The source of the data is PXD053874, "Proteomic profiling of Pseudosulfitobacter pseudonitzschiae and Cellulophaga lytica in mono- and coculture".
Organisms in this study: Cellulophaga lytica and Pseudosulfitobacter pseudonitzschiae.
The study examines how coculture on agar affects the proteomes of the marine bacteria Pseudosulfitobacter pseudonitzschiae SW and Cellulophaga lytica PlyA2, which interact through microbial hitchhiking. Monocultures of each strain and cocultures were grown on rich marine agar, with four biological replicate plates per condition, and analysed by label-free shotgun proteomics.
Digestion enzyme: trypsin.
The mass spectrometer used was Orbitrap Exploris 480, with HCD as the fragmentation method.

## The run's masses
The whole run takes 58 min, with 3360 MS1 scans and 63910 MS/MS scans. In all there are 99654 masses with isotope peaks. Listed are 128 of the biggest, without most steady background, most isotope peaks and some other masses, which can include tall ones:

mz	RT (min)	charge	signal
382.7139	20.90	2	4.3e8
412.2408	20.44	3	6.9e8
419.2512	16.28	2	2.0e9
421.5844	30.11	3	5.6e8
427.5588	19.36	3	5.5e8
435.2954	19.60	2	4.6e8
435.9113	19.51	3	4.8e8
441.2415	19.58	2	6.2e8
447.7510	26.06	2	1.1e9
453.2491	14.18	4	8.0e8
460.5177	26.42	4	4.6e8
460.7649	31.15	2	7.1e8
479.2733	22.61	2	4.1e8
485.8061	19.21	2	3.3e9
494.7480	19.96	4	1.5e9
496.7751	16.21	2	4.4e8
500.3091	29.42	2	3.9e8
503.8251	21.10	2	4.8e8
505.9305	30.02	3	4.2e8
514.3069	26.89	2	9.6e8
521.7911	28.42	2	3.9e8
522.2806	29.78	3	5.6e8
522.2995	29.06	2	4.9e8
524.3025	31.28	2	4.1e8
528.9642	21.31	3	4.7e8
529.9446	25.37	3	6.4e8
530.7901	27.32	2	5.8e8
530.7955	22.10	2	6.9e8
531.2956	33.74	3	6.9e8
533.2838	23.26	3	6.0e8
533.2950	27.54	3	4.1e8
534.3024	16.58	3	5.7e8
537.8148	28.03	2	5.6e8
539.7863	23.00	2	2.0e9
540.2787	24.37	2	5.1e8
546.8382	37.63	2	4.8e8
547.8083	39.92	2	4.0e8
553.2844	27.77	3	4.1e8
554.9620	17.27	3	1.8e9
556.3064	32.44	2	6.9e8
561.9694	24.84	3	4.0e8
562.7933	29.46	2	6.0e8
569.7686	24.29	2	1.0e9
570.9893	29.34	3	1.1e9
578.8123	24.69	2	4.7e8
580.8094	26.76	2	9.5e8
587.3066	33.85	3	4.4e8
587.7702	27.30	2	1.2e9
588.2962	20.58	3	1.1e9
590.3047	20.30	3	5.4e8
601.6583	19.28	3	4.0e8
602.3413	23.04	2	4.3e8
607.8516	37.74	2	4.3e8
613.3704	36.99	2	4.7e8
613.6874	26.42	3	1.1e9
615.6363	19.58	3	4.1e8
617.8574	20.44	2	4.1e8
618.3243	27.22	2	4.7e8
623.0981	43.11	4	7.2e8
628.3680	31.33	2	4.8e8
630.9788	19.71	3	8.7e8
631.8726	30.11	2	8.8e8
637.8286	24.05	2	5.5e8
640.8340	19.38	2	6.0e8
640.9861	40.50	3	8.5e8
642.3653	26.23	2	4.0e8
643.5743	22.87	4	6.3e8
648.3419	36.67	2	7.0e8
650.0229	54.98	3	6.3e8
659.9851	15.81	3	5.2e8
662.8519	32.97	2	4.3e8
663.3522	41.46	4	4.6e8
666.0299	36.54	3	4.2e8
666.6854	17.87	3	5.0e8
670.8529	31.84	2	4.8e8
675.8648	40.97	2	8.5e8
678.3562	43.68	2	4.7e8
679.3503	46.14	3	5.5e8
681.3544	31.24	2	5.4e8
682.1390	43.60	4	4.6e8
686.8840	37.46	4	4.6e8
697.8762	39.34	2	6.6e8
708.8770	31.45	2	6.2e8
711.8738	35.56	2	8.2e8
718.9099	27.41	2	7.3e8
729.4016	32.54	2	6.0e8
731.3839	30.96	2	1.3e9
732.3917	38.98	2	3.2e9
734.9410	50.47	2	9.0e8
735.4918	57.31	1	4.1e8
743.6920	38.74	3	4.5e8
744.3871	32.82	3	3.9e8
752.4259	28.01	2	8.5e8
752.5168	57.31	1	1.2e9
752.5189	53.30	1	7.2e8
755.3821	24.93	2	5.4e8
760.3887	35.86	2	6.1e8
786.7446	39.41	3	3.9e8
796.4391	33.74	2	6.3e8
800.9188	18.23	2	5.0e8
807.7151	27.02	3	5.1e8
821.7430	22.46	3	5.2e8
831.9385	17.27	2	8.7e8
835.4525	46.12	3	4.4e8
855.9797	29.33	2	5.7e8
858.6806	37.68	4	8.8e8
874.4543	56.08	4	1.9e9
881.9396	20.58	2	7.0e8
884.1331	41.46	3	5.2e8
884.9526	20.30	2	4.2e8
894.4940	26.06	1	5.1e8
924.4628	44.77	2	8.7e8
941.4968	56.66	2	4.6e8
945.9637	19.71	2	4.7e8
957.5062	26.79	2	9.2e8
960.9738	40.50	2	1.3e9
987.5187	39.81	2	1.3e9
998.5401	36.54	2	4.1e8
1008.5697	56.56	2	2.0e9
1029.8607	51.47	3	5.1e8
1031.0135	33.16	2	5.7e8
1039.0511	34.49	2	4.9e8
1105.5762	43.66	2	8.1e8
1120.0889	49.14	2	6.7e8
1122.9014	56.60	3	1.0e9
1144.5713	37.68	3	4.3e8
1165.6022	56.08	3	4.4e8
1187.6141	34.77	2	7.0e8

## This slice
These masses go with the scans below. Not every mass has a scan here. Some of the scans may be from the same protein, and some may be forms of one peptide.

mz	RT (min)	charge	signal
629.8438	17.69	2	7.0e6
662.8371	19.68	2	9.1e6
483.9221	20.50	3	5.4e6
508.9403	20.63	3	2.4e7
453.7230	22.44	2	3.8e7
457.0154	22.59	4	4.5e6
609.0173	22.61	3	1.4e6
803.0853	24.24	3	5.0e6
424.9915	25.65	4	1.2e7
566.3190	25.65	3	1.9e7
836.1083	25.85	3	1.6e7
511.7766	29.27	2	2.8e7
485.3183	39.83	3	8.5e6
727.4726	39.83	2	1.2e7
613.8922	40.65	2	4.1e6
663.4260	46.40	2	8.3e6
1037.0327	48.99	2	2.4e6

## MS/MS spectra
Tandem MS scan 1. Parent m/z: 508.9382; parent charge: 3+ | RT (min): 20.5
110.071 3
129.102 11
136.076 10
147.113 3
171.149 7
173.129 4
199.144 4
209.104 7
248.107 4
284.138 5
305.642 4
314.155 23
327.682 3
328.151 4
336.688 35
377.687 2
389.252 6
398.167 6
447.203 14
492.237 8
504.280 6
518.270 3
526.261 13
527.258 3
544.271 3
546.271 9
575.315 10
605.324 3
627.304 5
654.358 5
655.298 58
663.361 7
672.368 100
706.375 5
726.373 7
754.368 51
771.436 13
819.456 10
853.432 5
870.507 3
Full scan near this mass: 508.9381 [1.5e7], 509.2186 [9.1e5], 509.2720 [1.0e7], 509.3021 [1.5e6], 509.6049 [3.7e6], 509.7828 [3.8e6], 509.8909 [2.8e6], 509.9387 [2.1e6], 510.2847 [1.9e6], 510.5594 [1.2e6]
Top hit: HAPWYVVPADNKK, 99%
From: Polyphosphate:nucleotide phosphotransferase, PPK2 family (Celly_0138, F0RG13)
Fragment ions:
ion	m/z
H immonium	110.071
y1-H2O	129.102
Y immonium	136.076
y1	147.113
internal VV-CO	171.149
internal VV	199.144
b2	209.104
internal PW	284.138
y6-H2O^2	327.682
b5^2	328.151
y6^2	336.688
b6^2	377.687
y3	389.252
internal PADN	398.167
internal PWY	447.203
b4	492.237
y4	504.280
internal PADNK	526.261
internal PWYV	546.271
y5	575.315
a5	627.304
y6-H2O	654.358
b5	655.298
y6	672.368
a6	726.373
b6	754.368
y7	771.436
b7	853.432
y8	870.507

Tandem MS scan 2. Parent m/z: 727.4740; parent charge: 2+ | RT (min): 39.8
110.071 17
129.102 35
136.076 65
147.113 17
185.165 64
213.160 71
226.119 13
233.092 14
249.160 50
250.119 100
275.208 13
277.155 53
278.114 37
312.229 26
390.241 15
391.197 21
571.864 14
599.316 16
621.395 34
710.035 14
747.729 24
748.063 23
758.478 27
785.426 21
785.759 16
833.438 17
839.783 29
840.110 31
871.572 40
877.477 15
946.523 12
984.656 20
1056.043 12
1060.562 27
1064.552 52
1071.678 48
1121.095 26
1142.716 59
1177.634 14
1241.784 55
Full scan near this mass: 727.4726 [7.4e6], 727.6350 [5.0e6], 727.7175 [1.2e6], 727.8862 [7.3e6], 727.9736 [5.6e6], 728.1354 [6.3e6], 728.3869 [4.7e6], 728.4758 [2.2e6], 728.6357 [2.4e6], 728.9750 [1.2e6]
Top hit: VIVASILLQELKK, 99%
From: Polyphosphate:nucleotide phosphotransferase, PPK2 family (Celly_0138, F0RG13)
Fragment ions:
ion	m/z
y1-H2O	129.102
y1	147.113
a2	185.165
b2	213.160
y2	275.208
b3	312.229
y10^2	571.864
y11^2	621.395
y6	758.478
y8	984.656
y9	1071.678
y10	1142.716
y11	1241.784
Further peaks fit a co-eluting peptide: NYIYLIGSDKLSTELHNLSEEVNKK (4+, m/z 727.63): b2 278.114, b3 391.197, y7 833.438, y8 946.523, y9 1060.562

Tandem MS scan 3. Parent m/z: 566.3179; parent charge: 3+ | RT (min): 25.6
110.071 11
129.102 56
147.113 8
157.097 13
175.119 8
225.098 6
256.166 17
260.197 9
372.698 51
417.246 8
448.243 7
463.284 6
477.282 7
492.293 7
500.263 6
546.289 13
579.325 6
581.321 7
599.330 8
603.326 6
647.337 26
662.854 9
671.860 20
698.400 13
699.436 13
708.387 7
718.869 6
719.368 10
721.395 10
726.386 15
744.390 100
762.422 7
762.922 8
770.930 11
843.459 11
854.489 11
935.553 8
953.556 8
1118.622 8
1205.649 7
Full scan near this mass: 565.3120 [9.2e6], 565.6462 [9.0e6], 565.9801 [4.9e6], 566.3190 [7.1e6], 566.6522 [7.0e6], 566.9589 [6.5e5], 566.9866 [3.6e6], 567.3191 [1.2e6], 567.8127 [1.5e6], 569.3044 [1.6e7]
Top hit: GVVVHSFKVPTELER, 99%
From: Polyphosphate:nucleotide phosphotransferase, PPK2 family (Celly_0138, F0RG13)
Fragment ions:
ion	m/z
H immonium	110.071
a2	129.102
b2	157.097
y1	175.119
internal HS	225.098
b3	256.166
y6^2	372.698
y3	417.246
b9^2	477.282
b5	492.293
internal HSFK	500.263
y4	546.289
b6	579.325
y10^2	603.326
y5	647.337
y11-H2O^2	662.854
y11^2	671.860
b7-H2O	708.387
y12^2	721.395
y6	744.390
y13-NH3^2	762.422
y13-NH3^2 isotope	762.922
y13^2	770.930
y7	843.459
b8	854.489
b9-H2O	935.553
b9	953.556
y9	1118.622
y10	1205.649

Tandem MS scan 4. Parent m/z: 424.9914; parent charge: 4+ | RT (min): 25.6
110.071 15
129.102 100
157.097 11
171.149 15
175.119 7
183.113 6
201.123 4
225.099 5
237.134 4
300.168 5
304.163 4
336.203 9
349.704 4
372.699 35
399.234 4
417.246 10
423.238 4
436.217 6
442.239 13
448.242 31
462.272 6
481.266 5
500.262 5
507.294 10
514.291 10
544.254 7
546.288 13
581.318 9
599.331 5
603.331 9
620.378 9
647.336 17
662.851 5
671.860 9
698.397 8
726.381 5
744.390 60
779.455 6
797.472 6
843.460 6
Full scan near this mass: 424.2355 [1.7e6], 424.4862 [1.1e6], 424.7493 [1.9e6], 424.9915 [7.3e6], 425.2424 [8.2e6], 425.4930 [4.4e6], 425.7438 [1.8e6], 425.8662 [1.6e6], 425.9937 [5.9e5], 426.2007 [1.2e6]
The same neutral mass as scan 3, at another charge and at about the same time. The peaks in common include that scan's y3, y4, y5, y6, y6^2, y7, y10^2 and y11^2.
Top hit: GVVVHSFKVPTELER, 99%
From: Polyphosphate:nucleotide phosphotransferase, PPK2 family (Celly_0138, F0RG13)
Fragment ions:
ion	m/z
H immonium	110.071
a2	129.102
b2	157.097
y1	175.119
internal HS	225.099
internal VH	237.134
y2	304.163
internal VVH	336.203
y6^2	372.699
y3-H2O	399.234
y3	417.246
internal VVHS	423.238
y11^3	448.242
internal SFKV	462.272
y12^3	481.266
internal HSFK	500.262
y13^3	514.291
y4	546.288
y10^2	603.331
y5	647.336
y11-H2O^2	662.851
y11^2	671.860
y6	744.390
y7	843.460

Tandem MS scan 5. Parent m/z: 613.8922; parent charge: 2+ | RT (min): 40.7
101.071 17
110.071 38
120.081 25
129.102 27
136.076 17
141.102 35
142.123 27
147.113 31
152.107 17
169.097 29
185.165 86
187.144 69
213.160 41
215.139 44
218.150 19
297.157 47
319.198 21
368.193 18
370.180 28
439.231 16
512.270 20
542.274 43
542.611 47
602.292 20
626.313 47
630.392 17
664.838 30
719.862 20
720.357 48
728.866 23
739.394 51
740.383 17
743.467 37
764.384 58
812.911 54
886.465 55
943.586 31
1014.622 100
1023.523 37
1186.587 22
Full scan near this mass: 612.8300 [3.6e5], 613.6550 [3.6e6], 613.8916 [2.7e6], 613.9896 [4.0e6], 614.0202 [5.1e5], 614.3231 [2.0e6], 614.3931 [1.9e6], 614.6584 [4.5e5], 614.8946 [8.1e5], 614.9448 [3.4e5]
Top hit: IVASILLQELK, 99%
From: Polyphosphate:nucleotide phosphotransferase, PPK2 family (Celly_0138, F0RG13)
Fragment ions:
ion	m/z
Q immonium	101.071
y1-H2O	129.102
y1	147.113
a2	185.165
b2	213.160
y6	743.467
y8	943.586
y9	1014.622

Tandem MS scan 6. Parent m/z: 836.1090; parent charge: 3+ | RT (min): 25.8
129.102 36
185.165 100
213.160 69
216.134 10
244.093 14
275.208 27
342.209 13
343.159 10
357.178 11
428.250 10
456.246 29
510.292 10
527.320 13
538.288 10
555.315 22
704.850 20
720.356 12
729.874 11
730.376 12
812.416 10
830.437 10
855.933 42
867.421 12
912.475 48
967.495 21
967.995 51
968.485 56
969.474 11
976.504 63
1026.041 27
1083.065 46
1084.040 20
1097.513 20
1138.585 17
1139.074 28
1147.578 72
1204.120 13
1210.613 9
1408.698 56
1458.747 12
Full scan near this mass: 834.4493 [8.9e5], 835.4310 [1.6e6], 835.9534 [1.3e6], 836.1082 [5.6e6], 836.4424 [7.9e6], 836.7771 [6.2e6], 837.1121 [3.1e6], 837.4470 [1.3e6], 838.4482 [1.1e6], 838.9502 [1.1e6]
Top hit: VLENVQLSSKPTLETFNESDKK, 99%
From: Polyphosphate:nucleotide phosphotransferase, PPK2 family (Celly_0138, F0RG13)
Fragment ions:
ion	m/z
y1-H2O	129.102
a2	185.165
b2	213.160
internal SK	216.134
internal EN	244.093
y2	275.208
internal ENV	343.159
internal LEN	357.178
a4	428.250
b4	456.246
a5	527.320
b5-NH3	538.288
b5	555.315
y12^2	704.850
y6	720.356
y14^2	812.416
precursor-NH3^3	830.437
y15^2	855.933
y7	867.421
y16^2	912.475
y17-H2O^2	967.495
y17-NH3^2	967.995
y17^2	976.504
y18^2	1026.041
y19^2	1083.065
y9	1097.513
y20-H2O^2	1138.585
y20-NH3^2	1139.074
y20^2	1147.578
y21^2	1204.120
y12	1408.698

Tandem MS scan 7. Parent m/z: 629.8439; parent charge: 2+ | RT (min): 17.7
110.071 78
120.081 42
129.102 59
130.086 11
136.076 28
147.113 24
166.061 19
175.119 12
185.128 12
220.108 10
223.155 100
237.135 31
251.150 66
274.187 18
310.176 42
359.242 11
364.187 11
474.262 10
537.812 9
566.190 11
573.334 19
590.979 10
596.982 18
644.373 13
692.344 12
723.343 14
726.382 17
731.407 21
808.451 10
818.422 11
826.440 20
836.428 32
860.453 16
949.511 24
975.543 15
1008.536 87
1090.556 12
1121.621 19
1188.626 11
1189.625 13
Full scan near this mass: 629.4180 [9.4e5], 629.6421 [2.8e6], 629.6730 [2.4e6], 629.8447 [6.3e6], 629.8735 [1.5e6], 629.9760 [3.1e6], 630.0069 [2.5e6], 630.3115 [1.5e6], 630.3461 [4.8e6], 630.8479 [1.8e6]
Top hit: HIAENGTLIYK, 99%
From: Polyphosphate:nucleotide phosphotransferase, PPK2 family (Celly_0138, F0RG13)
Fragment ions:
ion	m/z
H immonium	110.071
y1-H2O	129.102
y1-NH3	130.086
Y immonium	136.076
y1	147.113
internal IA	185.128
a2	223.155
b2	251.150
y2	310.176
b7	723.343
y7	808.451
b8-H2O	818.422
b8	836.428
b9	949.511
y9	1008.536
y10	1121.621

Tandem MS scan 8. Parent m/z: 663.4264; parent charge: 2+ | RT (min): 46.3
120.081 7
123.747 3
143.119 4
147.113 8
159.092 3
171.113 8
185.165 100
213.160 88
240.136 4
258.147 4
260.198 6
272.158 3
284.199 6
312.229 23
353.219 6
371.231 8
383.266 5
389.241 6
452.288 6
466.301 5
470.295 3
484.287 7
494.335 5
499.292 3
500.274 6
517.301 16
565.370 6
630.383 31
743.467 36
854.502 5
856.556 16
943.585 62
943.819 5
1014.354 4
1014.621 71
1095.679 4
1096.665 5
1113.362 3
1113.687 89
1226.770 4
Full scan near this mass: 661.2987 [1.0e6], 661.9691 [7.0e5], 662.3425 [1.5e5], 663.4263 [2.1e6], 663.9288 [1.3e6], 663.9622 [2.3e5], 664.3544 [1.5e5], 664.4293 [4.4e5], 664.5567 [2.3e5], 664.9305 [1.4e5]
Relative to scan 5, the neutral mass is about 99.07 Da heavier. Recurring here: scan 5's y1, y6, y8 and y9. Moved by the same mass: that scan's b2 to 312.229 (b3 here).
Top hit: VIVASILLQELK, 99%
From: Polyphosphate:nucleotide phosphotransferase, PPK2 family (Celly_0138, F0RG13)
Fragment ions:
ion	m/z
internal VA-CO	143.119
y1	147.113
internal VA	171.113
a2	185.165
b2	213.160
internal VAS-H2O	240.136
internal VAS	258.147
y2	260.198
internal IVA	284.199
b3	312.229
y3-H2O	371.231
b4	383.266
y3	389.241
b5-H2O	452.288
b5	470.295
y4-H2O	499.292
y4-NH3	500.274
y4	517.301
b6-H2O	565.370
y5	630.383
y6	743.467
y7	856.556
y8	943.585
y9	1014.621
y10-H2O	1095.679
y10-NH3	1096.665
y10	1113.687
y11	1226.770

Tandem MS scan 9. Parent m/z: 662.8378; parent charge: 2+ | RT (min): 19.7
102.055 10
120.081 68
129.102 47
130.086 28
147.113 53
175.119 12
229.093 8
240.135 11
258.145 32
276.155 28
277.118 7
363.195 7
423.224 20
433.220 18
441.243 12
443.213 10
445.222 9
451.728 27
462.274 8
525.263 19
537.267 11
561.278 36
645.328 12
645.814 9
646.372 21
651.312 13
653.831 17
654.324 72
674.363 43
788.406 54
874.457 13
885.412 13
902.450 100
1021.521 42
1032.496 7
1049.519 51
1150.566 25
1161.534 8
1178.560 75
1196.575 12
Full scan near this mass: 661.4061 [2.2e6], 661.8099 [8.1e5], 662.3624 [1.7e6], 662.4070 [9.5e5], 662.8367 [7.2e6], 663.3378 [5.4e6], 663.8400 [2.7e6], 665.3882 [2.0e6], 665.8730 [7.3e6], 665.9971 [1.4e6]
Top hit: RFEQINNFEK, 99%
From: Polyphosphate:nucleotide phosphotransferase, PPK2 family (Celly_0138, F0RG13)
Fragment ions:
ion	m/z
E immonium	102.055
F immonium	120.081
y1-H2O	129.102
y1-NH3	130.086
y1	147.113
internal NN	229.093
y2-H2O	258.145
y2	276.155
internal FE	277.118
y3	423.224
b3	433.220
b7-NH3^2	443.213
b7^2	451.728
b8^2	525.263
y4	537.267
b4	561.278
a5	646.372
y5	651.312
precursor-H2O^2	653.831
precursor-NH3^2	654.324
b5	674.363
b6	788.406
a7	874.457
b7	902.450
a8	1021.521
b8-NH3	1032.496
b8	1049.519
a9	1150.566
b9-NH3	1161.534
b9	1178.560

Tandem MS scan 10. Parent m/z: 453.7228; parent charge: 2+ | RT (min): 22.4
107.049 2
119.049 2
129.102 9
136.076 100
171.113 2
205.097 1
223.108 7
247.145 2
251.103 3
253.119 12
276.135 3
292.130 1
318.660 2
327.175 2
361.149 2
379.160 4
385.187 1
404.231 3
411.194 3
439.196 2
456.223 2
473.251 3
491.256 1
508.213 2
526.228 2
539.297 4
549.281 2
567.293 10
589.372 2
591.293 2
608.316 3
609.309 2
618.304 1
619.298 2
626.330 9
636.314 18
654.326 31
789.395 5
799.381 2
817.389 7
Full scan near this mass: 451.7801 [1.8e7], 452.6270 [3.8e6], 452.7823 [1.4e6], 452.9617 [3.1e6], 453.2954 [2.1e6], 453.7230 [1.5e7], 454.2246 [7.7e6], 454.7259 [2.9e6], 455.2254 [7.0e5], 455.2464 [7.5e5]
Top hit: unknown

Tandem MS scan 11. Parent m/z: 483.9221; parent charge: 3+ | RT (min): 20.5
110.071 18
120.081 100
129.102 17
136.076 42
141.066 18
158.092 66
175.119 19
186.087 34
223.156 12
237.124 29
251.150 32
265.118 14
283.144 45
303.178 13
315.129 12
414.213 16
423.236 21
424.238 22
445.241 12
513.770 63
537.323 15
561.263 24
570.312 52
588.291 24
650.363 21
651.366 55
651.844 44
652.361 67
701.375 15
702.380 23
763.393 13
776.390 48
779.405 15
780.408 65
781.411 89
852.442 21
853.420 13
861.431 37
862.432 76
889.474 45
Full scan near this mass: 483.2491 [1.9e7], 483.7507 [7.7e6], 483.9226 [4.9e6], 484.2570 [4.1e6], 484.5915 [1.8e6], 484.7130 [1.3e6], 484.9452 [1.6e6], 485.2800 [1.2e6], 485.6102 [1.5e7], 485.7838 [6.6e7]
Top hit: FYLHLSKEEQR, 99%
From: Polyphosphate:nucleotide phosphotransferase, PPK2 family (Celly_0138, F0RG13)
Fragment ions:
ion	m/z
H immonium	110.071
F immonium	120.081
Y immonium	136.076
y1-NH3	158.092
y1	175.119
internal LH-CO	223.156
internal LH	251.150
a2	283.144
y2	303.178
y3-H2O	414.213
y8^2	513.770
y4	561.263
y9^2	570.312
y10^2	651.844
y6	776.390
y7	889.474
Further peaks fit a co-eluting peptide: NAENLTFR (2+, m/z 482.75): b2 186.087, b3 315.129, y3 423.236, y5 650.363, y6 779.405

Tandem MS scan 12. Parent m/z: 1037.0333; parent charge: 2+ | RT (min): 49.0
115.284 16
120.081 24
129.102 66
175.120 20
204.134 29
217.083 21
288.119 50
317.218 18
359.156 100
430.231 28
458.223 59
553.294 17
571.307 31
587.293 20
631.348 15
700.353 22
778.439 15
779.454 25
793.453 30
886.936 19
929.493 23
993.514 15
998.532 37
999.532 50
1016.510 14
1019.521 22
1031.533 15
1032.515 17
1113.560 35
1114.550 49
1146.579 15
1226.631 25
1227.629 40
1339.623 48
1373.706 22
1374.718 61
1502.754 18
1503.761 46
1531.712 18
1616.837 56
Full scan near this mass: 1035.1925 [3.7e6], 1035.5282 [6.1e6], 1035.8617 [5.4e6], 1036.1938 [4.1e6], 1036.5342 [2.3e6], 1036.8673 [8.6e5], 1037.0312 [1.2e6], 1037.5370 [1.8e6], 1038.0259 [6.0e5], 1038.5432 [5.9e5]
Top hit: unknown

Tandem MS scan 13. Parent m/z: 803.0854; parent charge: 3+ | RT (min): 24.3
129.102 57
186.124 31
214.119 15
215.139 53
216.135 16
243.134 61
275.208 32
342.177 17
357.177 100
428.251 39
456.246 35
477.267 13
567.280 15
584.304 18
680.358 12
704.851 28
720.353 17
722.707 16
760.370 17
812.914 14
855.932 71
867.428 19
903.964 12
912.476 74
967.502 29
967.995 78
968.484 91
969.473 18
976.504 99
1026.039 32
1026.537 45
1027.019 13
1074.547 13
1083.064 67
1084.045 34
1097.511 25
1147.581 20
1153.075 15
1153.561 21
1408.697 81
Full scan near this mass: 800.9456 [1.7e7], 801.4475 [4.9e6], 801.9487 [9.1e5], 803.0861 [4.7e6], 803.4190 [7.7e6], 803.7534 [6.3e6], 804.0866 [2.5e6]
Compared with scan 6, the neutral mass is about 99.07 Da lighter. Shared peaks include that scan's y12, y12^2, y15^2, y16^2, y17^2, y18^2, y19^2 and y20^2. Shifted by that mass: that scan's b4 to 357.177 (b3 here), b5 to 456.246 (b4 here).
Top hit: LENVQLSSKPTLETFNESDKK, 99%
From: Polyphosphate:nucleotide phosphotransferase, PPK2 family (Celly_0138, F0RG13)
Fragment ions:
ion	m/z
y1-H2O	129.102
internal NV-CO	186.124
internal NV	214.119
a2	215.139
internal SK	216.135
b2	243.134
y2	275.208
internal NVQ	342.177
b3	357.177
a4	428.251
b4	456.246
y4	477.267
b5-NH3	567.280
b5	584.304
b6-NH3	680.358
y12^2	704.851
y6	720.353
y15^2	855.932
y7	867.428
y16-NH3^2	903.964
y16^2	912.476
y17-H2O^2	967.502
y17-NH3^2	967.995
y17^2	976.504
y18^2	1026.039
y18^2 isotope	1026.537
y19-NH3^2	1074.547
y19^2	1083.064
y9	1097.511
y20^2	1147.581
y12	1408.697

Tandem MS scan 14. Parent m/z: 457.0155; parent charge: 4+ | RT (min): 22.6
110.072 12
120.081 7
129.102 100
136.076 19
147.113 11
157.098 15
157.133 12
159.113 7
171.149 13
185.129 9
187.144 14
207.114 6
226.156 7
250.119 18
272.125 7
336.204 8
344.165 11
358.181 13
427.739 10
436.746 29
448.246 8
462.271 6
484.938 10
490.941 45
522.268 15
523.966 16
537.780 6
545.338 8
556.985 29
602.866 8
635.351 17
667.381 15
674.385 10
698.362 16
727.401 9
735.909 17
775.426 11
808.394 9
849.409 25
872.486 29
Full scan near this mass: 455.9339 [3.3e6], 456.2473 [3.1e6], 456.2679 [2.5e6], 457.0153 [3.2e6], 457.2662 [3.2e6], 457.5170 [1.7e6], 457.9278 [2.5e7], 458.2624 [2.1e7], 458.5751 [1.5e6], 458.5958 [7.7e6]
Against scan 4, this peptide measures about 128.10 Da heavier. The peaks in common include scan 4's b2. Shifted by that mass, divided by the ion's charge: that scan's y3 to 545.338 (y4 here), y4 to 674.385 (y5 here), y5 to 775.426 (y6 here), y6 to 872.486 (y7 here), y6^2 to 436.746 (y7^2 here).
Top hit: GVVVHSFKVPTELERK, 99%
From: Polyphosphate:nucleotide phosphotransferase, PPK2 family (Celly_0138, F0RG13)
Fragment ions:
ion	m/z
H immonium	110.072
F immonium	120.081
a2	129.102
y1	147.113
b2	157.098
internal VVH	336.204
y7-H2O^2	427.739
y7^2	436.746
internal SFKV	462.271
y12^3	490.941
y13^3	523.966
y4	545.338
y14^3	556.985
y11^2	667.381
y5	674.385
y12-NH3^2	727.401
y12^2	735.909
y6	775.426
y7	872.486

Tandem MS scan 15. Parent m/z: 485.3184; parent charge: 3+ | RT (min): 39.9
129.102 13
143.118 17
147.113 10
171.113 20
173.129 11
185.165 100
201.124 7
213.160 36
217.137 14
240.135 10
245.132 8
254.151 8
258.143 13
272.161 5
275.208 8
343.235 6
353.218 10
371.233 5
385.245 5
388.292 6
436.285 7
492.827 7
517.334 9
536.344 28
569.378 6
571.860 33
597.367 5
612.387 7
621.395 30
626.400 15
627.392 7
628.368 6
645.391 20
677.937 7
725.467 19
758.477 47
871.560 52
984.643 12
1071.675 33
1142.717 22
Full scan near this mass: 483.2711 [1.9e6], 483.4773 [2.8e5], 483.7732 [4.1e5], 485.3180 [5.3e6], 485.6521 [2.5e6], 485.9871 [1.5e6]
Same neutral mass as scan 2, in a different charge state and at about the same time. Shared peaks include that scan's y1, y2, y6, y8, y9, y10, y10^2 and y11^2.
Top hit: VIVASILLQELKK, 99%
From: Polyphosphate:nucleotide phosphotransferase, PPK2 family (Celly_0138, F0RG13)
Fragment ions:
ion	m/z
y1-H2O	129.102
internal VA-CO	143.118
y1	147.113
internal VA	171.113
internal SI-CO	173.129
a2	185.165
internal SI	201.124
b2	213.160
internal VAS-H2O	240.135
internal ASI-H2O	254.151
internal VAS	258.143
internal ASI	272.161
y2	275.208
y6-NH3^2	371.233
internal ASIL	385.245
y3	388.292
y7^2	436.285
y8^2	492.827
y4	517.334
y9^2	536.344
y10^2	571.860
y11-H2O^2	612.387
y11^2	621.395
y5-NH3	628.368
y5	645.391
y12^2	677.937
y6	758.477
y7	871.560
y8	984.643
y9	1071.675
y10	1142.717

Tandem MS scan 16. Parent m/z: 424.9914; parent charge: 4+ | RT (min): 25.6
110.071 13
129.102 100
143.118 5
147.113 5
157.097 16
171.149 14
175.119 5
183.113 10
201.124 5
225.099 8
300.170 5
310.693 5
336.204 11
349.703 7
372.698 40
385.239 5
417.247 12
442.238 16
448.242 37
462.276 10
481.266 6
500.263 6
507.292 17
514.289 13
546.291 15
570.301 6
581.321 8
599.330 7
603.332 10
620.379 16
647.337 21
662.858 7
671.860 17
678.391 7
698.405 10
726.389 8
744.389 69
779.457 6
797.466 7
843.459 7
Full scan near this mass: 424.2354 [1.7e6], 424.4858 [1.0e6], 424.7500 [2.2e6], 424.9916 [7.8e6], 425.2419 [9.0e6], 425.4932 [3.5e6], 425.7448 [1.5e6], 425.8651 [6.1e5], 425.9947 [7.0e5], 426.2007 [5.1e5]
The same precursor as scan 4 and at about the same time. Recurring here: that scan's y6, y6^2, y7, y10^2, y11^2, y11^3, y12^3 and y13^3.
Top hit: GVVVHSFKVPTELER, 99%
From: Polyphosphate:nucleotide phosphotransferase, PPK2 family (Celly_0138, F0RG13)
Fragment ions:
ion	m/z
H immonium	110.071
a2	129.102
b2	157.097
y1	175.119
internal HS	225.099
internal VVH	336.204
y6^2	372.698
y3	417.247
y11^3	448.242
y12^3	481.266
internal HSFK	500.263
y13^3	514.289
y4	546.291
y10^2	603.332
y5	647.337
y11-H2O^2	662.858
y11^2	671.860
a7	698.405
b7	726.389
y6	744.389
y7	843.459

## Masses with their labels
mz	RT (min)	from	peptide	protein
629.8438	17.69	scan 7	HIAENGTLIYK	Polyphosphate:nucleotide phosphotransferase, PPK2 family (F0RG13)
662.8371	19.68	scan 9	RFEQINNFEK	Polyphosphate:nucleotide phosphotransferase, PPK2 family (F0RG13)
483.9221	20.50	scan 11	FYLHLSKEEQR	Polyphosphate:nucleotide phosphotransferase, PPK2 family (F0RG13)
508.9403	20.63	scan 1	HAPWYVVPADNKK	Polyphosphate:nucleotide phosphotransferase, PPK2 family (F0RG13)
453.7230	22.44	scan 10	unknown	-
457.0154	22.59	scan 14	GVVVHSFKVPTELERK	Polyphosphate:nucleotide phosphotransferase, PPK2 family (F0RG13)
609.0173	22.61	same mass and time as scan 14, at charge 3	GVVVHSFKVPTELERK	Polyphosphate:nucleotide phosphotransferase, PPK2 family (F0RG13)
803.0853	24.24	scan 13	LENVQLSSKPTLETFNESDKK	Polyphosphate:nucleotide phosphotransferase, PPK2 family (F0RG13)
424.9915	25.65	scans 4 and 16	GVVVHSFKVPTELER	Polyphosphate:nucleotide phosphotransferase, PPK2 family (F0RG13)
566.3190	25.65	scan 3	GVVVHSFKVPTELER	Polyphosphate:nucleotide phosphotransferase, PPK2 family (F0RG13)
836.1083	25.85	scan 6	VLENVQLSSKPTLETFNESDKK	Polyphosphate:nucleotide phosphotransferase, PPK2 family (F0RG13)
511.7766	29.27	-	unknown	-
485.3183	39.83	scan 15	VIVASILLQELKK	Polyphosphate:nucleotide phosphotransferase, PPK2 family (F0RG13)
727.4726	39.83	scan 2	VIVASILLQELKK	Polyphosphate:nucleotide phosphotransferase, PPK2 family (F0RG13)
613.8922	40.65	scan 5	IVASILLQELK	Polyphosphate:nucleotide phosphotransferase, PPK2 family (F0RG13)
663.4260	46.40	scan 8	VIVASILLQELK	Polyphosphate:nucleotide phosphotransferase, PPK2 family (F0RG13)
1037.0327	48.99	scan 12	unknown	-

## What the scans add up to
- Scans 1, 2, 3, 4, 5, 6, 7, 8, 9, 11, 13, 14, 15 and 16: 11 peptides of Polyphosphate:nucleotide phosphotransferase, PPK2 family (Celly_0138, F0RG13). These scans cover residues 11-32, 86-101, 161-192, 237-249 and 253-265 of its 292 residues.